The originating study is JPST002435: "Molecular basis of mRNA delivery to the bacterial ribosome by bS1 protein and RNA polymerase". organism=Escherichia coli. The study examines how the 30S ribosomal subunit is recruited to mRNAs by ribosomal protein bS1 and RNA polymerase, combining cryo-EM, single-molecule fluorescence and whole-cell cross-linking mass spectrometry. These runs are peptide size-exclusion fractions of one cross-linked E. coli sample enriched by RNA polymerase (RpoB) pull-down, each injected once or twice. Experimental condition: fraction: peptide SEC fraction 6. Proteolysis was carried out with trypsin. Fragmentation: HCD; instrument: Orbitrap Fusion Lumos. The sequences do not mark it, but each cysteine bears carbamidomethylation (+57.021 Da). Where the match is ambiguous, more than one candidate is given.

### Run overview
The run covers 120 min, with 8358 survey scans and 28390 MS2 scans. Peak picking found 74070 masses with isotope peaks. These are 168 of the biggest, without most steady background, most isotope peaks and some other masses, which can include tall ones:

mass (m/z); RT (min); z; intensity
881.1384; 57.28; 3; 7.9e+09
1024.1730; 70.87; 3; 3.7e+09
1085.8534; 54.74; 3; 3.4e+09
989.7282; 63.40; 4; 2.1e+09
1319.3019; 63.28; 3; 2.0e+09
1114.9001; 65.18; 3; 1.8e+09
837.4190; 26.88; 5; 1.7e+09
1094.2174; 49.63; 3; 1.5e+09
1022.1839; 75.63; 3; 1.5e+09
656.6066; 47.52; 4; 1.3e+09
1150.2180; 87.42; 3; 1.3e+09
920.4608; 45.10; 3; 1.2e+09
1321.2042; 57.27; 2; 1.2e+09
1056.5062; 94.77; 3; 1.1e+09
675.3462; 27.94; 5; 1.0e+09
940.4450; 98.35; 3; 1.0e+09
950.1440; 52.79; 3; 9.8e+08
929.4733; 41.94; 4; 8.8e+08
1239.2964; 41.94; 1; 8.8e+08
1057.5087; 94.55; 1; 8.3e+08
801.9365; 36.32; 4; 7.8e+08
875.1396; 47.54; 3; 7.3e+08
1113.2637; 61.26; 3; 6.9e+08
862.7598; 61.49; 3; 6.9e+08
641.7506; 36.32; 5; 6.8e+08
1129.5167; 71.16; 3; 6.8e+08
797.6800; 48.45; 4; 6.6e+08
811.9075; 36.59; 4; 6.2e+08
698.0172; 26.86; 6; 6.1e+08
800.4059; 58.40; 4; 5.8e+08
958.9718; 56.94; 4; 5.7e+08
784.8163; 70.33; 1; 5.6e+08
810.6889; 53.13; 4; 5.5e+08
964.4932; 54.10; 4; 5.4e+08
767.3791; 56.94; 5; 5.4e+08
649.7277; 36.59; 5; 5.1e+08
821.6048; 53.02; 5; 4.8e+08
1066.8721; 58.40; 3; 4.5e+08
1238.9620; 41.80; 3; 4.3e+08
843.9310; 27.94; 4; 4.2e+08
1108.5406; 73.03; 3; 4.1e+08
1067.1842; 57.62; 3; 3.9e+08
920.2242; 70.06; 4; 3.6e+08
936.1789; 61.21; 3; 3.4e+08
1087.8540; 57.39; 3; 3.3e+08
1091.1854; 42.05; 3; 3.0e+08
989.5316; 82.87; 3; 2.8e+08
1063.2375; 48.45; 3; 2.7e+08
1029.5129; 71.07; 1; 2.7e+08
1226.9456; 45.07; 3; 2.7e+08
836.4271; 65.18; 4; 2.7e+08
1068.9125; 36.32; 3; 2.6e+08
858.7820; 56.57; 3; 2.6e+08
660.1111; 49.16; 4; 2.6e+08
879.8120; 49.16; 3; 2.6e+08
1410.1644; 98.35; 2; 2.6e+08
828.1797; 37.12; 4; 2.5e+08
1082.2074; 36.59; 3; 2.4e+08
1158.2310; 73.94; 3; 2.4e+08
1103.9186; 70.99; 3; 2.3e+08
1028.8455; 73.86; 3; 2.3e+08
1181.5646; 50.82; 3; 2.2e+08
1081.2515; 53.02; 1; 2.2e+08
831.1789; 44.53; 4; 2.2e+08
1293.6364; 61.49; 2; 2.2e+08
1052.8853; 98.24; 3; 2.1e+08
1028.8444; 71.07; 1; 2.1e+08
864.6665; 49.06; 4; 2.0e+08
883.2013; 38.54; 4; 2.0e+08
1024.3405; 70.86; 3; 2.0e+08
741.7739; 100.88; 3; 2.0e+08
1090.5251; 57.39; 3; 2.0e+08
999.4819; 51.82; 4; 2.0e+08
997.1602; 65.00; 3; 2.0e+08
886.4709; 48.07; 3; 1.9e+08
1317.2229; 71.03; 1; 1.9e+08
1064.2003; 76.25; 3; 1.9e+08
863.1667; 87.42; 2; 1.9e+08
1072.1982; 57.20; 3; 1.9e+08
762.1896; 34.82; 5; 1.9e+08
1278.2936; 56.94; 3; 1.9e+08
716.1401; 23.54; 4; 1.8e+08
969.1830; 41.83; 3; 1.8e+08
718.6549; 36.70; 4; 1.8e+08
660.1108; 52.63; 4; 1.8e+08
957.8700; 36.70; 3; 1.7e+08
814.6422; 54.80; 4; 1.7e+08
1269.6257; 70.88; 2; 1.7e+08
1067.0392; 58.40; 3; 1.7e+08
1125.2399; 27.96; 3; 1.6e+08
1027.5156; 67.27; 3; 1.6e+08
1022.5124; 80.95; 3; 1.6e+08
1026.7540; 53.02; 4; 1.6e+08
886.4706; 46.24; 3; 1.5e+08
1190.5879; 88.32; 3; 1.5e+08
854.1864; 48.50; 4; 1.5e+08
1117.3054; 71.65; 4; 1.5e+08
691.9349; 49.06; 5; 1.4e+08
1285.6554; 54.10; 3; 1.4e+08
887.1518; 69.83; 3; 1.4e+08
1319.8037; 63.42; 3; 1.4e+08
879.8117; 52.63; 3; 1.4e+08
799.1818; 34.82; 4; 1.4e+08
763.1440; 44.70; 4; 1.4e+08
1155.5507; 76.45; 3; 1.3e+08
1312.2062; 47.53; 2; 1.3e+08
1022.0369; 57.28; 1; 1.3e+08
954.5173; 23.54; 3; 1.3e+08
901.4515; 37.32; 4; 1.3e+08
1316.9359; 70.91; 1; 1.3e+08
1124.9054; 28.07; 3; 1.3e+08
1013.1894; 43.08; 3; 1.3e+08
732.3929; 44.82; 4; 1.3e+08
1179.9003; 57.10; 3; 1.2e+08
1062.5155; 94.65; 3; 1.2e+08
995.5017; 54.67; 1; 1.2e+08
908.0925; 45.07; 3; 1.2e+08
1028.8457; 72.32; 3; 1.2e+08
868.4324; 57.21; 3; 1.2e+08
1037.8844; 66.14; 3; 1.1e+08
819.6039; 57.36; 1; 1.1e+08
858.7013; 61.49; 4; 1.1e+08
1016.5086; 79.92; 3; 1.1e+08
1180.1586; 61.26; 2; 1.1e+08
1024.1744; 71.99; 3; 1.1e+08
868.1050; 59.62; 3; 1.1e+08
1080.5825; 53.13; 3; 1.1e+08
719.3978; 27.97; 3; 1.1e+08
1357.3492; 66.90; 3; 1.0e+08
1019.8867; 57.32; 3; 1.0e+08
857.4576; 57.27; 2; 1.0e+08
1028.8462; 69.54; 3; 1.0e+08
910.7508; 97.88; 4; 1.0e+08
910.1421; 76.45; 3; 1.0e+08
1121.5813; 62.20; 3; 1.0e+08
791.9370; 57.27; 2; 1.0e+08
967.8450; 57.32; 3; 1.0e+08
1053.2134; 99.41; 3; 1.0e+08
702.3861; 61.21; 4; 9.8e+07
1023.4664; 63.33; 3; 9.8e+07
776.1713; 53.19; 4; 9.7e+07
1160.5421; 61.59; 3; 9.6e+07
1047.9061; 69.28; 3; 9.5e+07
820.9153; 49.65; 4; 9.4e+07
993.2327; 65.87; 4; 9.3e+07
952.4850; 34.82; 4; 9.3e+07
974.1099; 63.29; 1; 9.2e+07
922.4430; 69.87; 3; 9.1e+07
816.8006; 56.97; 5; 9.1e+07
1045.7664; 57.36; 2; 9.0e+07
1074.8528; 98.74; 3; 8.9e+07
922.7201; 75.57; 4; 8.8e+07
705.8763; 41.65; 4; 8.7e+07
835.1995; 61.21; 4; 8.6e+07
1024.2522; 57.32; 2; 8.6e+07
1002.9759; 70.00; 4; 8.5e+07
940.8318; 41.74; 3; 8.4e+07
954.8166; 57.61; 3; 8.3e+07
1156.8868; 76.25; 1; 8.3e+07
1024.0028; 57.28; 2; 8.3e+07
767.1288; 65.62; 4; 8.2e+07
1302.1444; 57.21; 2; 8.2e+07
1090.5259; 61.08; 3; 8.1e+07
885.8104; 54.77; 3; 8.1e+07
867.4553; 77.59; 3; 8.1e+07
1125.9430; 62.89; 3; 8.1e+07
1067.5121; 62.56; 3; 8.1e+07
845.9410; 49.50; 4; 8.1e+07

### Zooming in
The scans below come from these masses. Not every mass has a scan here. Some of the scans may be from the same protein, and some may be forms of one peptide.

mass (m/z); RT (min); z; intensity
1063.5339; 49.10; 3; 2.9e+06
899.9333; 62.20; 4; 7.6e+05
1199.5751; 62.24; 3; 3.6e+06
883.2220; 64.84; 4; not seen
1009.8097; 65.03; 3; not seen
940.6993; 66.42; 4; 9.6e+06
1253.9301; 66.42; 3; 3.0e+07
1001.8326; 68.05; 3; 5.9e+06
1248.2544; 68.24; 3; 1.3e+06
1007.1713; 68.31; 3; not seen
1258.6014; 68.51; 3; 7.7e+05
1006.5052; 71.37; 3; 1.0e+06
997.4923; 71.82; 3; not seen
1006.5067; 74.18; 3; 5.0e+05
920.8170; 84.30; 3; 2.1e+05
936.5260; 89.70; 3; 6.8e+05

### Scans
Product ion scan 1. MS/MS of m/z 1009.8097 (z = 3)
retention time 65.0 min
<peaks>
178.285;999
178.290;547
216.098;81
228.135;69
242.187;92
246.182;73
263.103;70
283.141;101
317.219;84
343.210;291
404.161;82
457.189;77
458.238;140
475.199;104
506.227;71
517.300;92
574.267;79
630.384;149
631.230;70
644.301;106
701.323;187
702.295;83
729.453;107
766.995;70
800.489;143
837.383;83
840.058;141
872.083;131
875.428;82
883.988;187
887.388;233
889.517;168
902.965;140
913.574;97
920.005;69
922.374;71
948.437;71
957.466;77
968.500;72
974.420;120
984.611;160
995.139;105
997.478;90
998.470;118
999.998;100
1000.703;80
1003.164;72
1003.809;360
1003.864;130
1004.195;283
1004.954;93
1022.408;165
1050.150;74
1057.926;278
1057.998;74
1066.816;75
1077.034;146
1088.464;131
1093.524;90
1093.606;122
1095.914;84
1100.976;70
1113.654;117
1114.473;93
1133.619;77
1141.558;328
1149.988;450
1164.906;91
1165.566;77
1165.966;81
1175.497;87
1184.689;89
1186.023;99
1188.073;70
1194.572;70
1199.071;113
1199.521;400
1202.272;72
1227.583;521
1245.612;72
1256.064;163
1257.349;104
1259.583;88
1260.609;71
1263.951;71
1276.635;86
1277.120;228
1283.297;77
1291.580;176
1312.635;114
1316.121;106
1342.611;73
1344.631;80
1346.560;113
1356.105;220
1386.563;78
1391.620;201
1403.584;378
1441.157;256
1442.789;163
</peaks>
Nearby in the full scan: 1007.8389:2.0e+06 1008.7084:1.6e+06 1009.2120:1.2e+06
Best match: GMNTAVGDEGGYAPNLGSNAEALAVIAEAVK and a calcium ion in place of two protons (+37.947 Da), position not fixed by the fragments - 0.90
Ions assigned:
1227.583,y25(2+)
1003.809,precursor-18(3+)
1141.558,y23(2+)
1277.120,y26(2+)
883.988,y18(2+)
1442.789,y15
984.611,y10
630.384,y6
800.489,y8
1113.654,y11
1312.635,y27(2+)
1199.071,y24(2+)
729.453,y7
475.199,b5
283.141,internal-APN
913.574,y9
517.300,y5
1184.689,y12
317.219,y3
404.161,b4
574.267,b6
457.189,b5-18
246.182,y2
228.135,internal-AVG

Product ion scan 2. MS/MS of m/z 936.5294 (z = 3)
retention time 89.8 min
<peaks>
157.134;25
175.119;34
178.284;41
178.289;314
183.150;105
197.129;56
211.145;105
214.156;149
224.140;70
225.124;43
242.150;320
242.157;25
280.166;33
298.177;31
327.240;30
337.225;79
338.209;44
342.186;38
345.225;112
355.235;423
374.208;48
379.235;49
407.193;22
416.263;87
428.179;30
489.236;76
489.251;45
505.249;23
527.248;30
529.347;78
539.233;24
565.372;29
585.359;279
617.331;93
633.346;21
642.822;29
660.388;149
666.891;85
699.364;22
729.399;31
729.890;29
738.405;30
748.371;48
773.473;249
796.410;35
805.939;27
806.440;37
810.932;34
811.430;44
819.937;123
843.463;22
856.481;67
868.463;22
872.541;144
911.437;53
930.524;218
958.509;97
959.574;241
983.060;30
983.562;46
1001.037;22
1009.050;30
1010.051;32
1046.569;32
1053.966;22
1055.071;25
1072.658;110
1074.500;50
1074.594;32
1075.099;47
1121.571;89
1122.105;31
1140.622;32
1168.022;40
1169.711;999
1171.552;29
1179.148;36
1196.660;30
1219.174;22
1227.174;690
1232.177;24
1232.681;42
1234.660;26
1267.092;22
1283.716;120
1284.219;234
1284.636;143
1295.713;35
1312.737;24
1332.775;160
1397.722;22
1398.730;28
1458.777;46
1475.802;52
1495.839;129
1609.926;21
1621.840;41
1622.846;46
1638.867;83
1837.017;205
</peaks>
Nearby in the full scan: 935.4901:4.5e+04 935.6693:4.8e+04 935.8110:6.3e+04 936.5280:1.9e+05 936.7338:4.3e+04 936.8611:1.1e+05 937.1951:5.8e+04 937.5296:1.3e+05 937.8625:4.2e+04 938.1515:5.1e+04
Best match: QLLPIYDKPMIYYPLSVLMLAGIR - 0.99
Ions assigned:
1169.711,y11
1227.174,y21(2+)
355.235,b3
242.150,b2
585.359,y11(2+)
773.473,y7
959.574,y9
1284.219,y22(2+)+i
930.524,precursor-18(3+)
1837.017,y16
1332.775,y12
660.388,y6
214.156,a2
872.541,y8
1495.839,y13
819.937,b13(2+)
1283.716,y22(2+)
345.225,y3
1072.658,y10
211.145,internal-LP
183.150,internal-LP-28
617.331,internal-PIYDK
416.263,y4
666.891,y12(2+)
1638.867,b13
337.225,b3-18
529.347,y5
489.236,internal-PIYD
224.140,b2-18
1475.802,b12
374.208,internal-PIY
1075.099,b18(2+)+i
1458.777,b12-17
1622.846,b13-17+i
983.562,y17(2+)+i
338.209,b3-17
811.430,b13-17(2+)
225.124,b2-17
1232.681,b21(2+)+i
1621.840,b13-17
342.186,internal-PMI
1295.713,b11-17
175.119,y1
810.932,b13-18(2+)
280.166,internal-PLS-18
1074.594,b18(2+)
1122.105,y19(2+)
298.177,internal-PLS
729.399,b12-18(2+)
983.060,y17(2+)
327.240,a3
1009.050,b17-18(2+)
738.405,b12(2+)
1196.660,b20(2+)
729.890,b12-17(2+)
565.372,b5
1232.177,b21(2+)
1312.737,b11
505.249,internal-PMIY
407.193,internal-YDK
868.463,b14(2+)
843.463,b7

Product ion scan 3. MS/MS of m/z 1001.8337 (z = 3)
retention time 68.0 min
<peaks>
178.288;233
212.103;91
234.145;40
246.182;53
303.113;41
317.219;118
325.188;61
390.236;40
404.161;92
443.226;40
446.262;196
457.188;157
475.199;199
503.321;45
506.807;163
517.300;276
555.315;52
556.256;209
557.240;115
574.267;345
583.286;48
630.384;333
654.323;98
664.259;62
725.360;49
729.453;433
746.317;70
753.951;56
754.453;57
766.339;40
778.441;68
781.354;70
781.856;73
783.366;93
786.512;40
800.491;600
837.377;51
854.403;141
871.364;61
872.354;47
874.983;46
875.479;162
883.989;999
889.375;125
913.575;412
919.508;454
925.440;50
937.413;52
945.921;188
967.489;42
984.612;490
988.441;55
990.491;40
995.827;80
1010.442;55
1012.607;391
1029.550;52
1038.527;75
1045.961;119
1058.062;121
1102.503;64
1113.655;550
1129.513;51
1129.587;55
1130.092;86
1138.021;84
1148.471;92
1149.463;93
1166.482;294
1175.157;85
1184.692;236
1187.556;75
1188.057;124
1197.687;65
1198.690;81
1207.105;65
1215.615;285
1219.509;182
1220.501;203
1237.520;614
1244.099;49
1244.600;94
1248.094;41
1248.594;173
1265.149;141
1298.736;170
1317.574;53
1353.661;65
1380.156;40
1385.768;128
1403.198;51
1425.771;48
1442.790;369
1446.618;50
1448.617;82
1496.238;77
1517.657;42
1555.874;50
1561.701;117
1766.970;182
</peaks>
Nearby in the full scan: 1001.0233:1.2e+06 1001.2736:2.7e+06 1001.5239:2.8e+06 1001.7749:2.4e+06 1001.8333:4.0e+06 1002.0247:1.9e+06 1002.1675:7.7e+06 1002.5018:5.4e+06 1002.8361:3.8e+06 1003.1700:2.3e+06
Against scan 1, this peptide measures about 23.93 Da lighter. The peaks in common include that scan's y7, y8, y9, y10, y11, y12, y15 and y18(2+). Moved by the same mass, divided by the ion's charge: that scan's y23(2+) to 1129.587, y25(2+) to 1215.615, y26(2+) to 1265.149.
Best match: GMNTAVGDE[Methyl]GGYAPNLGSNAEALAVIAEAVK - 0.90
Ions assigned:
883.989,y18(2+)
1237.520,b13
800.491,y8
1113.655,y11
984.612,y10
919.508,y19(2+)
729.453,y7
913.575,y9
1442.790,y15
574.267,b6
630.384,y6
1166.482,b12
1215.615,y25(2+)
517.300,y5
1184.692,y12
556.256,b6-18
1220.501,b13-17
475.199,b5
446.262,y4
1219.509,b13-18
1766.970,y18
1298.736,y13
875.479,y18-17(2+)
457.188,b5-18
1265.149,y26(2+)
1385.768,y14
889.375,b9
1058.062,y22(2+)
317.219,y3
1561.701,b16
557.240,b6-17
1149.463,b12-17
1148.471,b12-18
404.161,b4
212.103,internal-PN
1130.092,y23(2+)+i
1448.617,b15
995.827,precursor-18(3+)
746.317,b8
778.441,y16(2+)
1207.105,y25-17(2+)
871.364,b9-18
325.188,internal-PNL
1129.587,y23(2+)
246.182,y2
1029.550,y21(2+)
1555.874,y16
583.286,internal-PNLGSN
1425.771,y15-17
872.354,b9-17
874.983,y18-18(2+)
303.113,b3

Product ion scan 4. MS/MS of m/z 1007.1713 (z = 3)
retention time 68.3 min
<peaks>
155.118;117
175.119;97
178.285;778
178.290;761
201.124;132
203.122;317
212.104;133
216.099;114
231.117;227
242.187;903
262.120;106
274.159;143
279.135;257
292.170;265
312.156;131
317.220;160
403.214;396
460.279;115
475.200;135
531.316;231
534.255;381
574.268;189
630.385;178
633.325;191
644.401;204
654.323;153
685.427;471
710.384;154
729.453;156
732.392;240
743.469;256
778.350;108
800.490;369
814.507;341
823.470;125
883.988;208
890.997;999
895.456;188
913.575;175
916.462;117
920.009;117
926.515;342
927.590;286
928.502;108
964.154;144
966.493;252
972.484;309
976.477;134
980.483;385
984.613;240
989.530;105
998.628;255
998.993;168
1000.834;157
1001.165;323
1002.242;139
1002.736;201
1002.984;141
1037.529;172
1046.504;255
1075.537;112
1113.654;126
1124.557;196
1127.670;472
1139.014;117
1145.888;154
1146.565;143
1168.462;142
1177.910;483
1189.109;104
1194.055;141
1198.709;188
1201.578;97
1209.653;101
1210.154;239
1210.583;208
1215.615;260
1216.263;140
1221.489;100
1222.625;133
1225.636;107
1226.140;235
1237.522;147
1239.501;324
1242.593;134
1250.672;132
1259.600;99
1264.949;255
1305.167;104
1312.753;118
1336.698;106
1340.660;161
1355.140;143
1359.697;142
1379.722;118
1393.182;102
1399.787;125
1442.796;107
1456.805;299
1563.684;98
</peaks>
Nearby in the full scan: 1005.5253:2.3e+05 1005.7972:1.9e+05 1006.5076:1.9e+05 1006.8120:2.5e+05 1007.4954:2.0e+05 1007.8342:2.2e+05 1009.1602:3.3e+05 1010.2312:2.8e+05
Best match: GM[Oxidation]NTAVGDEGGYAPNLGSNAEALAVIAE[Methyl]AVK - 0.90
Ions assigned:
890.997,y18(2+)
1127.670,y11
926.515,y19(2+)
814.507,y8
1239.501,b13
1001.165,precursor-18(3+)
1456.805,y15
927.590,y9
1215.615,y25(2+)
743.469,y7
998.628,y10
531.316,y5
644.401,y6
1198.709,y12
317.220,y3
1168.462,b12
1399.787,y14
1312.753,y13
460.279,y4
1221.489,b13-18
1563.684,b16

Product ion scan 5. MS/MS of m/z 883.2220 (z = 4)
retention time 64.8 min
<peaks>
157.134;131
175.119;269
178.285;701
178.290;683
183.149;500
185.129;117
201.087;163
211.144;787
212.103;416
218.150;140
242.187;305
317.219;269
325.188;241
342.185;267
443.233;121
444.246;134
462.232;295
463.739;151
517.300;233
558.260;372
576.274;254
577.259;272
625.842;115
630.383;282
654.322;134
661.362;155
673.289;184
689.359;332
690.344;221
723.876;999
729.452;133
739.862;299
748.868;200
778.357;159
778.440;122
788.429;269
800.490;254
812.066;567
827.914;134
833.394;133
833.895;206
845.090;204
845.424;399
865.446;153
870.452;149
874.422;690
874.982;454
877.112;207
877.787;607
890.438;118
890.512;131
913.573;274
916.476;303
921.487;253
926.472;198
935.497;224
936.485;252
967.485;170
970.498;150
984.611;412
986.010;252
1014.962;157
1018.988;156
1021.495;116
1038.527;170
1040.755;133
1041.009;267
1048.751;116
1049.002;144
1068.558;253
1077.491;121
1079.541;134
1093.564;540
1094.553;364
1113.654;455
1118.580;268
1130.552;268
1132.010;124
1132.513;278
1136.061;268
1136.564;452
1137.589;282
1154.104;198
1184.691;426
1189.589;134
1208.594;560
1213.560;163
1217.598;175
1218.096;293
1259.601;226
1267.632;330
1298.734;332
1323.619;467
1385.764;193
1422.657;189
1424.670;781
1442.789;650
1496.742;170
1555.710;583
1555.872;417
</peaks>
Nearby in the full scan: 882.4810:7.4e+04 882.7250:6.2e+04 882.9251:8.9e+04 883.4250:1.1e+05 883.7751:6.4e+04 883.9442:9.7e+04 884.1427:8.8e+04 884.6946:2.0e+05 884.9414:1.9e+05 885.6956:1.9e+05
Best match: VLKAKGMNTAVGDEGGYAPNLGSNAEALAVIAEAVK selected as M+1 - 0.85
Ions assigned:
1442.789,y15
1208.594,b25(2+)
1113.654,b11
874.982,y18-18(2+)
1184.691,y12
1555.872,y16
984.611,y10
1298.734,y13
630.383,y6
913.573,y9
317.219,y3
800.490,y8
517.300,y5
1385.764,y14
729.452,y7
778.440,y16(2+)

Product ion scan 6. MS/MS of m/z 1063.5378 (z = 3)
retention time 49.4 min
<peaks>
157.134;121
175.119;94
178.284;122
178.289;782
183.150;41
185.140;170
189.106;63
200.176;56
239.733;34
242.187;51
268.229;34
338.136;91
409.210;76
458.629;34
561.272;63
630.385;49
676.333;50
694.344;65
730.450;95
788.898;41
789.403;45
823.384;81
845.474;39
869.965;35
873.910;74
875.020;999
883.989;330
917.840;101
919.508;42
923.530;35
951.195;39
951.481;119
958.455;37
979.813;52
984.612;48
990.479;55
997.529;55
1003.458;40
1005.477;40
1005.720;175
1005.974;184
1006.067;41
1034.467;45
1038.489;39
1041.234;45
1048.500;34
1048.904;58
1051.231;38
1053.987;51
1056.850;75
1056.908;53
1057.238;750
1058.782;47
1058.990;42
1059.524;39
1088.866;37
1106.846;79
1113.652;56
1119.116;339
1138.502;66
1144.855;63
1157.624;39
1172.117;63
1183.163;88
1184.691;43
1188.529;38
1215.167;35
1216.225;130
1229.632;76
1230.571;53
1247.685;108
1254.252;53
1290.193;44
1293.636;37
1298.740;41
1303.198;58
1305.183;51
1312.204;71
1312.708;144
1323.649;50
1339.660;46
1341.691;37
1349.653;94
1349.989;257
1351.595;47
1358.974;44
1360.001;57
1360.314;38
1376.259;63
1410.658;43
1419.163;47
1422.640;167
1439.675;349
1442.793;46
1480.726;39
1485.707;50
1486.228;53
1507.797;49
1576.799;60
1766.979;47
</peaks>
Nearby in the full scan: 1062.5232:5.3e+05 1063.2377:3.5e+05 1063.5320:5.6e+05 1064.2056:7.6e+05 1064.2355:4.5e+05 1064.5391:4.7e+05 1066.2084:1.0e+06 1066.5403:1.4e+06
Relative to scan 1, this peptide measures about 161.18 Da heavier. Shared peaks include scan 1's y6, y10, y11, y12, y15 and y18(2+).
Best match: AKGMNTAVGDEGGYAPNLGSNAEALAVIAEAVK - 0.90
Ions assigned:
883.989,y18(2+)
1422.640,b15
873.910,b18(2+)
1138.502,b24(2+)
1113.652,y11
1230.571,b26(2+)
1486.228,y31-18(2+)
630.385,y6
984.612,y10
1766.979,y18
1351.595,b14
1442.793,y15
1184.691,y12
919.508,y19(2+)
1298.740,y13
1038.489,b22(2+)
1188.529,b13

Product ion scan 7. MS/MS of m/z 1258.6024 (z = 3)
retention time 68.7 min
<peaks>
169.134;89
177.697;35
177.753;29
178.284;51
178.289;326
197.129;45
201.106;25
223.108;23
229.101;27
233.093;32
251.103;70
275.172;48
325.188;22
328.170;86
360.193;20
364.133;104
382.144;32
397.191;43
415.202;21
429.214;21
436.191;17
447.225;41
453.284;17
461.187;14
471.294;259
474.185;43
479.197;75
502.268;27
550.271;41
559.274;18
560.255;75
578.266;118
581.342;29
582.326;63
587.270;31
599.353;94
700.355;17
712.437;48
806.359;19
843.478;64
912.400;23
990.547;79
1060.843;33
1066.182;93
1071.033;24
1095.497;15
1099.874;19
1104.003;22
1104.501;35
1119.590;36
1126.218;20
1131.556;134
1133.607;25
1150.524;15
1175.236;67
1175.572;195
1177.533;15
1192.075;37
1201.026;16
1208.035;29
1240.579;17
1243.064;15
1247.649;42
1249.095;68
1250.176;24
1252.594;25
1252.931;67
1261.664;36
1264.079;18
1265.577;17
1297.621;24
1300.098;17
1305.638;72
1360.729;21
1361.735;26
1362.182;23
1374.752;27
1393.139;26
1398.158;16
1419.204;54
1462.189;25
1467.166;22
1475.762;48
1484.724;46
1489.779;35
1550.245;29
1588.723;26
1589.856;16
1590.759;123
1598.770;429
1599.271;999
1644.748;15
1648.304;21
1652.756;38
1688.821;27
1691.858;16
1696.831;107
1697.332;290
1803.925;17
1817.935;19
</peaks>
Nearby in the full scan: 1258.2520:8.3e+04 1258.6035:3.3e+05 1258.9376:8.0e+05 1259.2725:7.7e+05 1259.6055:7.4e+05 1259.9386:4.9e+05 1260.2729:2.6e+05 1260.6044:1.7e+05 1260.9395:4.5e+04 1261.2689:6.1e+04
Best match: YSMPVPMMNIINGGE[Methyl]HADNNVDIQEFMIQPVGAK - 0.45; else YSMPVPMMNIINGGEHAD[Methyl]NNVDIQEFMIQPVGAK - 0.20; else YSMPVPMMNIINGGEHADNNVD[Methyl]IQEFMIQPVGAK - 0.10
Ions assigned (best match):
1599.271,y29(2+)+i
1598.770,y29(2+)
1697.332,y31(2+)+i
471.294,y5
1175.572,y32(3+)+i
1131.556,y31(3+)
578.266,b5
1696.831,y31(2+)
364.133,b3-18
599.353,y6
328.170,internal-MPV
990.547,y9
479.197,b4
560.255,b5-18
1305.638,y24(2+)
251.103,b2
1249.095,y23(2+)
1175.236,y32(3+)
1252.931,precursor-17(3+)
843.478,y8
582.326,y6-17
1419.204,y26(2+)
275.172,y3
1475.762,y13
712.437,y7
1484.724,y27(2+)
474.185,internal-PMMN
1247.649,y11
550.271,a5
1192.075,y22(2+)
1119.590,y10
233.093,b2-18
382.144,b3
587.270,internal-PMMNI
1550.245,y28(2+)
1361.735,y12+i
1252.594,precursor-18(3+)
1362.182,y25(2+)
223.108,a2
325.188,internal-QPV
1648.304,y30(2+)
1360.729,y12
415.202,internal-SMPV
806.359,b7
1264.079,b23(2+)
700.355,internal-PMMNII
1240.579,y23-17(2+)
461.187,b4-18

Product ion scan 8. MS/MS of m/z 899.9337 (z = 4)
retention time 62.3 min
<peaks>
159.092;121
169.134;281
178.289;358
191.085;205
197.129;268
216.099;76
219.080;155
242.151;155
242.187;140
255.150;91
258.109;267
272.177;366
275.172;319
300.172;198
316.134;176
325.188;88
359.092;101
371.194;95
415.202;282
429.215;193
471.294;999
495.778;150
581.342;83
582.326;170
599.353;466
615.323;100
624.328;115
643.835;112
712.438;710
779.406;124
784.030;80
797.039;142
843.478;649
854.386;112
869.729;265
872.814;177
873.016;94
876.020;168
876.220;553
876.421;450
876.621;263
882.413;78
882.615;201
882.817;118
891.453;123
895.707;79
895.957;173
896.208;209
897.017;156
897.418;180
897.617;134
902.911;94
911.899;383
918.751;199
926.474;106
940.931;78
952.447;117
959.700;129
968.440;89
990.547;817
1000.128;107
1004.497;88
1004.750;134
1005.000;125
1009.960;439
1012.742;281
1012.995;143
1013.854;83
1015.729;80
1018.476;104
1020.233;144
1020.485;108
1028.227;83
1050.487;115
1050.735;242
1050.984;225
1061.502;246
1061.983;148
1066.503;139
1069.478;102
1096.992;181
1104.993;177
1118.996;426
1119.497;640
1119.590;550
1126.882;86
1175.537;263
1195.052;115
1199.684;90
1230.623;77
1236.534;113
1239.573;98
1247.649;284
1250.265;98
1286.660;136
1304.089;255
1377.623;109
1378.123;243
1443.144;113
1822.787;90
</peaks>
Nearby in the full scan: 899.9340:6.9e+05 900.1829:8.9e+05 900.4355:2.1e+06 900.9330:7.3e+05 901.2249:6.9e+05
Best match: SMPVPMMNIINGGEHADNNVDIQEFMIQPVGAK - 0.90
Ions assigned:
471.294,y5
990.547,y9
712.438,y7
843.478,y8
1119.497,b21(2+)+i
1119.590,y10
599.353,y6
1118.996,b21(2+)
275.172,y3
1247.649,y11
415.202,b4
1175.537,b22(2+)
1304.089,b24(2+)
1061.502,y29(3+)
1378.123,b25(2+)+i
191.085,a2
316.134,b3
582.326,y6-17
219.080,b2
495.778,y9(2+)
779.406,y14-17(2+)
624.328,y11(2+)
1443.144,b26(2+)
1377.623,b25(2+)
615.323,y11-18(2+)
1239.573,b23(2+)
371.194,internal-IQE
325.188,internal-QPV
1126.882,y31(3+)
1230.623,y11-17

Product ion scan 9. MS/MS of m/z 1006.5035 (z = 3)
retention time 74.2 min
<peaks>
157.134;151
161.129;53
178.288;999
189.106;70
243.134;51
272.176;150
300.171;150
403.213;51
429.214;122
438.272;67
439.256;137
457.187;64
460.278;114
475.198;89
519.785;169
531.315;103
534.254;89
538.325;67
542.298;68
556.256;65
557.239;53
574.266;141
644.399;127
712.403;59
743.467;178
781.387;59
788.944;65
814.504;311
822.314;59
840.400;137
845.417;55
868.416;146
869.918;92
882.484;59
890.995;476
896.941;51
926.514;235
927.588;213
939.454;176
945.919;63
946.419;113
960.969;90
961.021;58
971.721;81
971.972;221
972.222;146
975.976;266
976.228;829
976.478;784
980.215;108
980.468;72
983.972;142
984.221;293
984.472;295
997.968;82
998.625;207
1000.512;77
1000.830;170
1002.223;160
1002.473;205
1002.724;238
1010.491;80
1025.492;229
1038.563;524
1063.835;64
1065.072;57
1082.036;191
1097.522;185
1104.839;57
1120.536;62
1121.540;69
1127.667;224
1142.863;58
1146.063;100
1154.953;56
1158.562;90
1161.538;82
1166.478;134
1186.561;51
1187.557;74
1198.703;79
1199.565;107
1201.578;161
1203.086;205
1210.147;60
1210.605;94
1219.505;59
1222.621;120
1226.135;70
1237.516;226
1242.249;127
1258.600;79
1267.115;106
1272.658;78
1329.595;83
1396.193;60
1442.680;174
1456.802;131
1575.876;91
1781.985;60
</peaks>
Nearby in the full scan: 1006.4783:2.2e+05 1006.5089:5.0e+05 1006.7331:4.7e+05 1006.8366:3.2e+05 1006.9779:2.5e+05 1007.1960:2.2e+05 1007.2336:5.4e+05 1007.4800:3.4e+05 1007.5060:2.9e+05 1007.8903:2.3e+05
Best match: no confident match

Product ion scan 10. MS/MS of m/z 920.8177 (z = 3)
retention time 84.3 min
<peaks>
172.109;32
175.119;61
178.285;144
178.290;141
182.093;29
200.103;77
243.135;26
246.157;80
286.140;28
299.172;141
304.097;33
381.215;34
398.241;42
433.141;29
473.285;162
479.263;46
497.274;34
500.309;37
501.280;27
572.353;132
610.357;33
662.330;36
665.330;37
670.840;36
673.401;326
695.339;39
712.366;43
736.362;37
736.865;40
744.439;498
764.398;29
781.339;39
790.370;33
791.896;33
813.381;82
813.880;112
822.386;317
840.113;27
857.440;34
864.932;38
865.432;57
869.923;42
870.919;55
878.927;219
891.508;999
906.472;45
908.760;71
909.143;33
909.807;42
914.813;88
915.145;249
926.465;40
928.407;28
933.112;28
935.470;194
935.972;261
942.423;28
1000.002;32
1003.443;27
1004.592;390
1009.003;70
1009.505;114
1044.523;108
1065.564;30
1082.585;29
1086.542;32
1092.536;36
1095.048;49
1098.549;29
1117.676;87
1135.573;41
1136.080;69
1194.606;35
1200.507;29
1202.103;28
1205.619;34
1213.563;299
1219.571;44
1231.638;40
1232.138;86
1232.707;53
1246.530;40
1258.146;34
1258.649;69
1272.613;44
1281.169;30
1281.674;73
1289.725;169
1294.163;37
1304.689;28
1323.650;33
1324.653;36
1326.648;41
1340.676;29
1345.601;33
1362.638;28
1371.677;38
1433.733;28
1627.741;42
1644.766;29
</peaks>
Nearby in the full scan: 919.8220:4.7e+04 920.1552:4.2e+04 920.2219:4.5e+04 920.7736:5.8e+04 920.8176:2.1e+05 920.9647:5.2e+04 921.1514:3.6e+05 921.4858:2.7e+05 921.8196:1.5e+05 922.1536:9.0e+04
Best match: QAVVDQAKLEEEMGDLLFATVNLAR - 0.99
Ions assigned:
891.508,y8
744.439,y7
1004.592,y9
673.401,y6
822.386,b15(2+)
935.972,b17(2+)+i
915.145,precursor-17(3+)
878.927,b16(2+)
935.470,b17(2+)
1289.725,y12
473.285,y4
299.172,b3
572.353,y5
1009.505,b18(2+)+i
813.880,b15-18(2+)+i
1044.523,b19(2+)
914.813,precursor-18(3+)
1117.676,y10
1232.138,y22(2+)+i
813.381,b15-18(2+)
246.157,y2
200.103,b2
1281.674,y23(2+)+i
1009.003,b18(2+)
1136.080,b21-18(2+)+i
1258.649,b23(2+)+i
175.119,y1
1232.707,y11
1095.048,b20(2+)
712.366,b7
398.241,b4
869.923,b16-18(2+)
1135.573,b21-18(2+)
1231.638,y22(2+)
736.865,b13(2+)+i
926.465,b17-18(2+)
695.339,b7-17
736.362,b13(2+)
662.330,b12-17(2+)
1324.653,b12-17+i
670.840,b12(2+)
1194.606,b11-17
381.215,b4-17
1258.146,b23(2+)
1323.650,b12-17
304.097,internal-MGD
1000.002,b18-18(2+)
172.109,a2
1086.542,b20-17(2+)
1281.169,y23(2+)
1065.564,b10-17
1082.585,b10
1340.676,b12
182.093,b2-18
433.141,internal-EMGD
286.140,internal-GDL
243.135,internal-LE

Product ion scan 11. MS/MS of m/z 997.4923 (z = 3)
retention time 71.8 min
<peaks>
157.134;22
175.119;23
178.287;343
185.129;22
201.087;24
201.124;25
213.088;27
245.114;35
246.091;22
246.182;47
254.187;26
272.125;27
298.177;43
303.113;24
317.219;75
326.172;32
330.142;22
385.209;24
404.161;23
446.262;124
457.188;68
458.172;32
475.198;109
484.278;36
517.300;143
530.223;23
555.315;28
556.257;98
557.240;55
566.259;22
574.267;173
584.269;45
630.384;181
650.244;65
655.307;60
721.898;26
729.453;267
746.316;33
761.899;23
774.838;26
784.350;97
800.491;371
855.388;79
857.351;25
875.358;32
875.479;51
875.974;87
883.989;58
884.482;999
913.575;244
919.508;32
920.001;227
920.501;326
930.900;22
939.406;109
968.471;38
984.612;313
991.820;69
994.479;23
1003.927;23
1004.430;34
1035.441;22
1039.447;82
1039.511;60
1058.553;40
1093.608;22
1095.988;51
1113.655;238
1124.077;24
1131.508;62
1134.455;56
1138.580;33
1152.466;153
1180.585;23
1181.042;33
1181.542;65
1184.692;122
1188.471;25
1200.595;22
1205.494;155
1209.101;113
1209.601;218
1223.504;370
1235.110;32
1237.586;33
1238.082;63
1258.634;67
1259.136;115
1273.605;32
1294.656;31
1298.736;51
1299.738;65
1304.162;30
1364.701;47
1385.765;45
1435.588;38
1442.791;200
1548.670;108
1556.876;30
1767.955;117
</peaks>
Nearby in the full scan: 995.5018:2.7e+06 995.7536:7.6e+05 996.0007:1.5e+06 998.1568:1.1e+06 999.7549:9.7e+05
Against scan 3, the neutral mass is about 13.02 Da lighter. The peaks in common include scan 3's y8, y9, y10, y11, y12, y13, y14 and y15. Moved by the same mass, divided by the ion's charge: scan 3's b15 to 1435.588, b16 to 1548.670, y25(2+) to 1209.101, y26(2+) to 1258.634.
Best match: GMNTAVGDEGGYAPN[Deamidated]LGSNAEALAVIAEAVK - 0.95
Ions assigned:
884.482,y18(2+)
800.491,y8
1223.504,b13
920.501,y19(2+)+i
984.612,y10
729.453,y7
913.575,y9
1113.655,y11
920.001,y19(2+)
1209.601,y25(2+)+i
1442.791,y15
630.384,y6
574.267,b6
1205.494,b13-18
1152.466,b12
517.300,y5
446.262,y4
1184.692,y12
1767.955,y18
1259.136,y26(2+)+i
1209.101,y25(2+)
475.198,b5
1548.670,b16
556.257,b6-18
875.974,y18-17(2+)
317.219,y3
991.820,precursor-17(3+)
457.188,b5-18
1258.634,y26(2+)
1299.738,y13+i
1134.455,b12-18
557.240,b6-17
875.479,y18-18(2+)
1298.736,y13
246.182,y2
584.269,internal-PN[Deamidated]LGSN
1385.765,y14
1058.553,y22(2+)
1435.588,b15
746.316,b8
875.358,b9
326.172,internal-PN[Deamidated]L
458.172,b5-17
213.088,internal-PN[Deamidated]
272.125,internal-VGD
721.898,y15(2+)
857.351,b9-18
201.087,internal-AE
303.113,b3
385.209,internal-AEAL
1180.585,y24(2+)
404.161,b4
1200.595,y25-17(2+)
330.142,internal-GSNA
246.091,internal-MN
185.129,internal-AL
157.134,internal-AL-28

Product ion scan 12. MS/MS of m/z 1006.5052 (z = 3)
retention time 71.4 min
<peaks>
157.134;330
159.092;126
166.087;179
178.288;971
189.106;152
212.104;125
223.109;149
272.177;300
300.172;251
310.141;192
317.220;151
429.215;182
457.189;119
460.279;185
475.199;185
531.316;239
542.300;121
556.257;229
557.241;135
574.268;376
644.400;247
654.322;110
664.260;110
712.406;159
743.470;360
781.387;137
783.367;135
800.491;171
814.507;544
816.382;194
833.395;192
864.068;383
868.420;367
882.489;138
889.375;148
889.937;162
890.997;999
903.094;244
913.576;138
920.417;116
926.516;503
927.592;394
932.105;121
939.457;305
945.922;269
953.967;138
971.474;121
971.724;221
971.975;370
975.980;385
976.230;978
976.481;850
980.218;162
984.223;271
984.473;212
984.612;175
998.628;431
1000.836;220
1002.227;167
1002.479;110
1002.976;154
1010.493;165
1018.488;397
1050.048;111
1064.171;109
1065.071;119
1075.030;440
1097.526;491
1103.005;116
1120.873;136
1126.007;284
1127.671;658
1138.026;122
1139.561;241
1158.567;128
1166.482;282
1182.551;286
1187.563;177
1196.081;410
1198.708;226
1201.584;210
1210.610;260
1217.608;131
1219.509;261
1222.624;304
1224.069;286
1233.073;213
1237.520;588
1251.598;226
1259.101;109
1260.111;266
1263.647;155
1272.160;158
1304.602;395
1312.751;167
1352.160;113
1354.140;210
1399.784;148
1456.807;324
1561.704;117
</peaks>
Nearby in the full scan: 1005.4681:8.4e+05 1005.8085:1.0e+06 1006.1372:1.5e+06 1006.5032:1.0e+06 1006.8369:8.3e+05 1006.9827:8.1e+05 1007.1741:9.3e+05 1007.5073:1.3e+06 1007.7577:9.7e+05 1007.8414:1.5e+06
Against scan 3, this peptide measures about 14.01 Da heavier. The peaks in common include that scan's b5, b6, b9, b12, b13, b16 and y3. Shifted by that mass: scan 3's y4 to 460.279, y5 to 531.316, y6 to 644.400, y7 to 743.470, y8 to 814.507.
Best match: GMNTAVGDE[Methyl]GGYAPNLGSNAEALAVIAE[Methyl]AVK - 0.60; else GMNTAVGD[Methyl]EGGYAPNLGSNAEALAVIAE[Methyl]AVK - 0.25
Ions assigned (best match):
890.997,y18(2+)
1127.671,y11
1237.520,b13
814.507,y8
926.516,y19(2+)
998.628,y10
927.592,y9
574.268,b6
743.470,y7
1456.807,y15
1222.624,y25(2+)
1166.482,b12
1219.509,b13-18
644.400,y6
531.316,y5
556.257,b6-18
1198.708,y12
1000.836,precursor-17(3+)
475.199,b5
460.279,y4
1312.751,y13
1272.160,y26(2+)
1263.647,y26-17(2+)
317.220,y3
1399.784,y14
889.375,b9
882.489,y18-17(2+)
557.241,b6-17
1065.071,y22(2+)
457.189,b5-18
1561.704,b16

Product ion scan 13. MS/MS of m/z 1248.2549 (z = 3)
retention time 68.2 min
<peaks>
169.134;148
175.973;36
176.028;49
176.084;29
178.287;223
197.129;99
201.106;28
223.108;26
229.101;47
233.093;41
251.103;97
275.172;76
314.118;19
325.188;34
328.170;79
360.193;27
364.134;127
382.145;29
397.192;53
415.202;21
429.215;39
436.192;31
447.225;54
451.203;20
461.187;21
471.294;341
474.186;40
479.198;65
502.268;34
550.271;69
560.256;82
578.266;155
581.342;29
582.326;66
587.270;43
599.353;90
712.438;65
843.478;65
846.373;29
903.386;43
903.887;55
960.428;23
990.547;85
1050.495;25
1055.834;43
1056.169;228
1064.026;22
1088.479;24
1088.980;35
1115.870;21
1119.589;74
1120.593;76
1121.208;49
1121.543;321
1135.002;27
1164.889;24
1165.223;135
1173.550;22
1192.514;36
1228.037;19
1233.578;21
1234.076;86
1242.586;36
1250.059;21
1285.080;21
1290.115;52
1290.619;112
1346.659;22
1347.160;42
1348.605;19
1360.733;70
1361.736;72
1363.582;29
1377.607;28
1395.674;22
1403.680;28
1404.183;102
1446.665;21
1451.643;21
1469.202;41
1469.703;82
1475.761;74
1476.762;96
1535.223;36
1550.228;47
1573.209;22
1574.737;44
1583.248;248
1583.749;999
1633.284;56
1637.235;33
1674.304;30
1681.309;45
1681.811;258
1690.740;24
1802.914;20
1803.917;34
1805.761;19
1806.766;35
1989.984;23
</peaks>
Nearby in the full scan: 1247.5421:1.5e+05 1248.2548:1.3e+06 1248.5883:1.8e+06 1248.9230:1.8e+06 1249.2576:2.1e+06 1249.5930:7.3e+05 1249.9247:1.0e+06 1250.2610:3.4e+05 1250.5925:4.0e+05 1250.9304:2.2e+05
Relative to scan 8, the neutral mass is about 146.04 Da heavier. Recurring here: that scan's y3, y5, y6, y7, y8, y9 and y10.
Best match: YSMPVPMMNIIN[Ammonia-loss]GGEHADNNVDIQEFMIQPVGAK - 0.50; else YSMPVPMMNIINGGEHADNN[Ammonia-loss]VDIQEFMIQPVGAK - 0.10; else YSMPVPMMNIINGGEHADN[Ammonia-loss]NVDIQEFMIQPVGAK - 0.10
Ions assigned (best match):
471.294,y5
1583.248,y29(2+)
578.266,b5
364.134,b3-18
1290.619,y24(2+)+i
251.103,b2
1476.762,y13+i
599.353,y6
990.547,y9
1469.703,y27(2+)+i
560.256,b5-18
328.170,internal-MPV
275.172,y3
1120.593,y10+i
1475.761,y13
1119.589,y10
1361.736,y12+i
1360.733,y12
550.271,a5
582.326,y6-17
712.438,y7
479.198,b4
843.478,y8
1290.115,y24(2+)
1121.208,y31(3+)
1681.309,y31(2+)
1574.737,y29-17(2+)
587.270,internal-PMMNI
1347.160,y25(2+)+i
233.093,b2-18
1469.202,y27(2+)
474.186,internal-PMMN
1242.586,precursor-17(3+)
325.188,internal-QPV
1803.917,y16+i
382.145,b3
1403.680,y26(2+)
223.108,a2
1164.889,y32(3+)
1346.659,y25(2+)
415.202,internal-SMPV
1233.578,y23(2+)
461.187,b4-18
451.203,a4
1802.914,y16

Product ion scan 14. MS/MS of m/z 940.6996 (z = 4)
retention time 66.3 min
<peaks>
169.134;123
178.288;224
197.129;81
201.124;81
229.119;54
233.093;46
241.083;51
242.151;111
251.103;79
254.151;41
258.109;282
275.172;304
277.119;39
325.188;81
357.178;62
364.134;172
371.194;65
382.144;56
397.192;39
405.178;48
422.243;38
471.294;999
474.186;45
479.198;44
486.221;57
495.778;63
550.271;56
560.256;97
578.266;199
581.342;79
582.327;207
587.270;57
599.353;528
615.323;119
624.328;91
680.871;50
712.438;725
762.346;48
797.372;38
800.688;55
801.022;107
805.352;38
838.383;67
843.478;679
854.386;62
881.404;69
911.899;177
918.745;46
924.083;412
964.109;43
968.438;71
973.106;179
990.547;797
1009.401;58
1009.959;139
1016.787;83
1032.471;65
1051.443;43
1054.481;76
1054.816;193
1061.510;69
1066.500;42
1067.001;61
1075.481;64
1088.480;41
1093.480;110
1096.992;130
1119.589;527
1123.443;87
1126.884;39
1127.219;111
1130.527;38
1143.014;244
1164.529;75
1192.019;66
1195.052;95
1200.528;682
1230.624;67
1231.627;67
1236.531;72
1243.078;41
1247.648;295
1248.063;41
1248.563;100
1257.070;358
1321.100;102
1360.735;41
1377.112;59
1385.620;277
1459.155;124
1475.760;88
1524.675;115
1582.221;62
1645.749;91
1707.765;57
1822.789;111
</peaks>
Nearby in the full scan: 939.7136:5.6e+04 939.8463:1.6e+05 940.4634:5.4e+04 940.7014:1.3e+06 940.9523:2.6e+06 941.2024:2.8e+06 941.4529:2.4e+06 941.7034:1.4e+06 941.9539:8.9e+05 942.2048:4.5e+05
Against scan 8, this peptide measures about 163.06 Da heavier. Recurring here: scan 8's y8, y9, y9(2+), y10, y11, y11(2+), y29(3+) and y31(3+). Shifted by that mass, divided by the ion's charge: that scan's b2 to 382.144 (b3 here), b3 to 479.198 (b4 here), b4 to 578.266 (b5 here), b21(2+) to 1200.528 (b22(2+) here), b22(2+) to 1257.070 (b23(2+) here).
Best match: YSMPVPMMNIINGGEHADNNVDIQEFMIQPVGAK - 0.99
Ions assigned:
471.294,y5
990.547,y9
712.438,y7
1200.528,b22(2+)
843.478,y8
599.353,y6
1119.589,y10
1257.070,b23(2+)
275.172,y3
1247.648,y11
258.109,internal-QE
1385.620,b25(2+)
1143.014,b21(2+)
582.327,y6-17
578.266,b5
364.134,b3-18
1459.155,b26(2+)
169.134,internal-PV-28
615.323,y11-18(2+)
1524.675,b27(2+)
1127.219,y31(3+)+i
242.151,internal-IQ
1093.480,b20(2+)
1321.100,b24(2+)
1248.563,b23-17(2+)
560.256,b5-18
624.328,y11(2+)
1475.760,y13
197.129,internal-PV
201.124,y2-17
325.188,internal-QPV
251.103,b2
1164.529,b10
1061.510,y29(3+)
1231.627,y11-17+i
1230.624,y11-17
1192.019,b22-17(2+)
371.194,internal-IQE
495.778,y9(2+)
357.178,internal-DIQ
1377.112,b25-17(2+)
486.221,internal-DIQE
587.270,internal-PMMNI
550.271,a5
382.144,b3
229.119,internal-DI
680.871,y12(2+)
405.178,internal-QEF
233.093,b2-18
474.186,internal-PMMN
479.198,b4
1051.443,b9
1360.735,y12
254.151,internal-PVG
1248.063,b23-18(2+)
277.119,internal-EF
1126.884,y31(3+)
422.243,y8(2+)

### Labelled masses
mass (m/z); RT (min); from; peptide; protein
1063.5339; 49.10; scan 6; AKGMNTAVGDEGGYAPNLGSNAEALAVIAEAVK; eno
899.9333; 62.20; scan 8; SMPVPMMNIINGGEHADNNVDIQEFMIQPVGAK; eno
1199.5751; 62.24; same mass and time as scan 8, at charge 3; SMPVPMMNIINGGEHADNNVDIQEFMIQPVGAK; eno
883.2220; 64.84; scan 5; VLKAKGMNTAVGDEGGYAPNLGSNAEALAVIAEAVK selected as M+1; eno
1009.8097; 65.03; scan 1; GMNTAVGDEGGYAPNLGSNAEALAVIAEAVK with a calcium ion in place of two protons (+37.947 Da) (unlocalised); eno
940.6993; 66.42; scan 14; YSMPVPMMNIINGGEHADNNVDIQEFMIQPVGAK; eno
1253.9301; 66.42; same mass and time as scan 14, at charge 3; YSMPVPMMNIINGGEHADNNVDIQEFMIQPVGAK; eno
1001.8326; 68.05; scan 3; GMNTAVGDE[Methyl]GGYAPNLGSNAEALAVIAEAVK; eno
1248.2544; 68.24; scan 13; YSMPVPMMNIIN[Ammonia-loss]GGEHADNNVDIQEFMIQPVGAK (uncertain); eno, if the peptide is right
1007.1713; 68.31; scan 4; GM[Oxidation]NTAVGDEGGYAPNLGSNAEALAVIAE[Methyl]AVK; eno
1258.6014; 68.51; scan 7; YSMPVPMMNIINGGE[Methyl]HADNNVDIQEFMIQPVGAK (only a guess); eno, if the peptide is right
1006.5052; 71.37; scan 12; GMNTAVGDE[Methyl]GGYAPNLGSNAEALAVIAE[Methyl]AVK (site uncertain); eno
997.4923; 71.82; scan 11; GMNTAVGDEGGYAPN[Deamidated]LGSNAEALAVIAEAVK; eno
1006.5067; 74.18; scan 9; unknown; -
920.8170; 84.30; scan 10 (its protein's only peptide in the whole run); QAVVDQAKLEEEMGDLLFATVNLAR; mazG (rests on one peptide)
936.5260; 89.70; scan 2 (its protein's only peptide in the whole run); QLLPIYDKPMIYYPLSVLMLAGIR; rffH (rests on one peptide)

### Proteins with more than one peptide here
- Scans 1, 3, 4, 5, 6, 8, 11, 12 and 14: 5 peptides of Enolase (eno, P0A6Q1). These scans cover residues 144-177 and 196-231 of its 432 residues. Scans 7 and 13 may belong here too.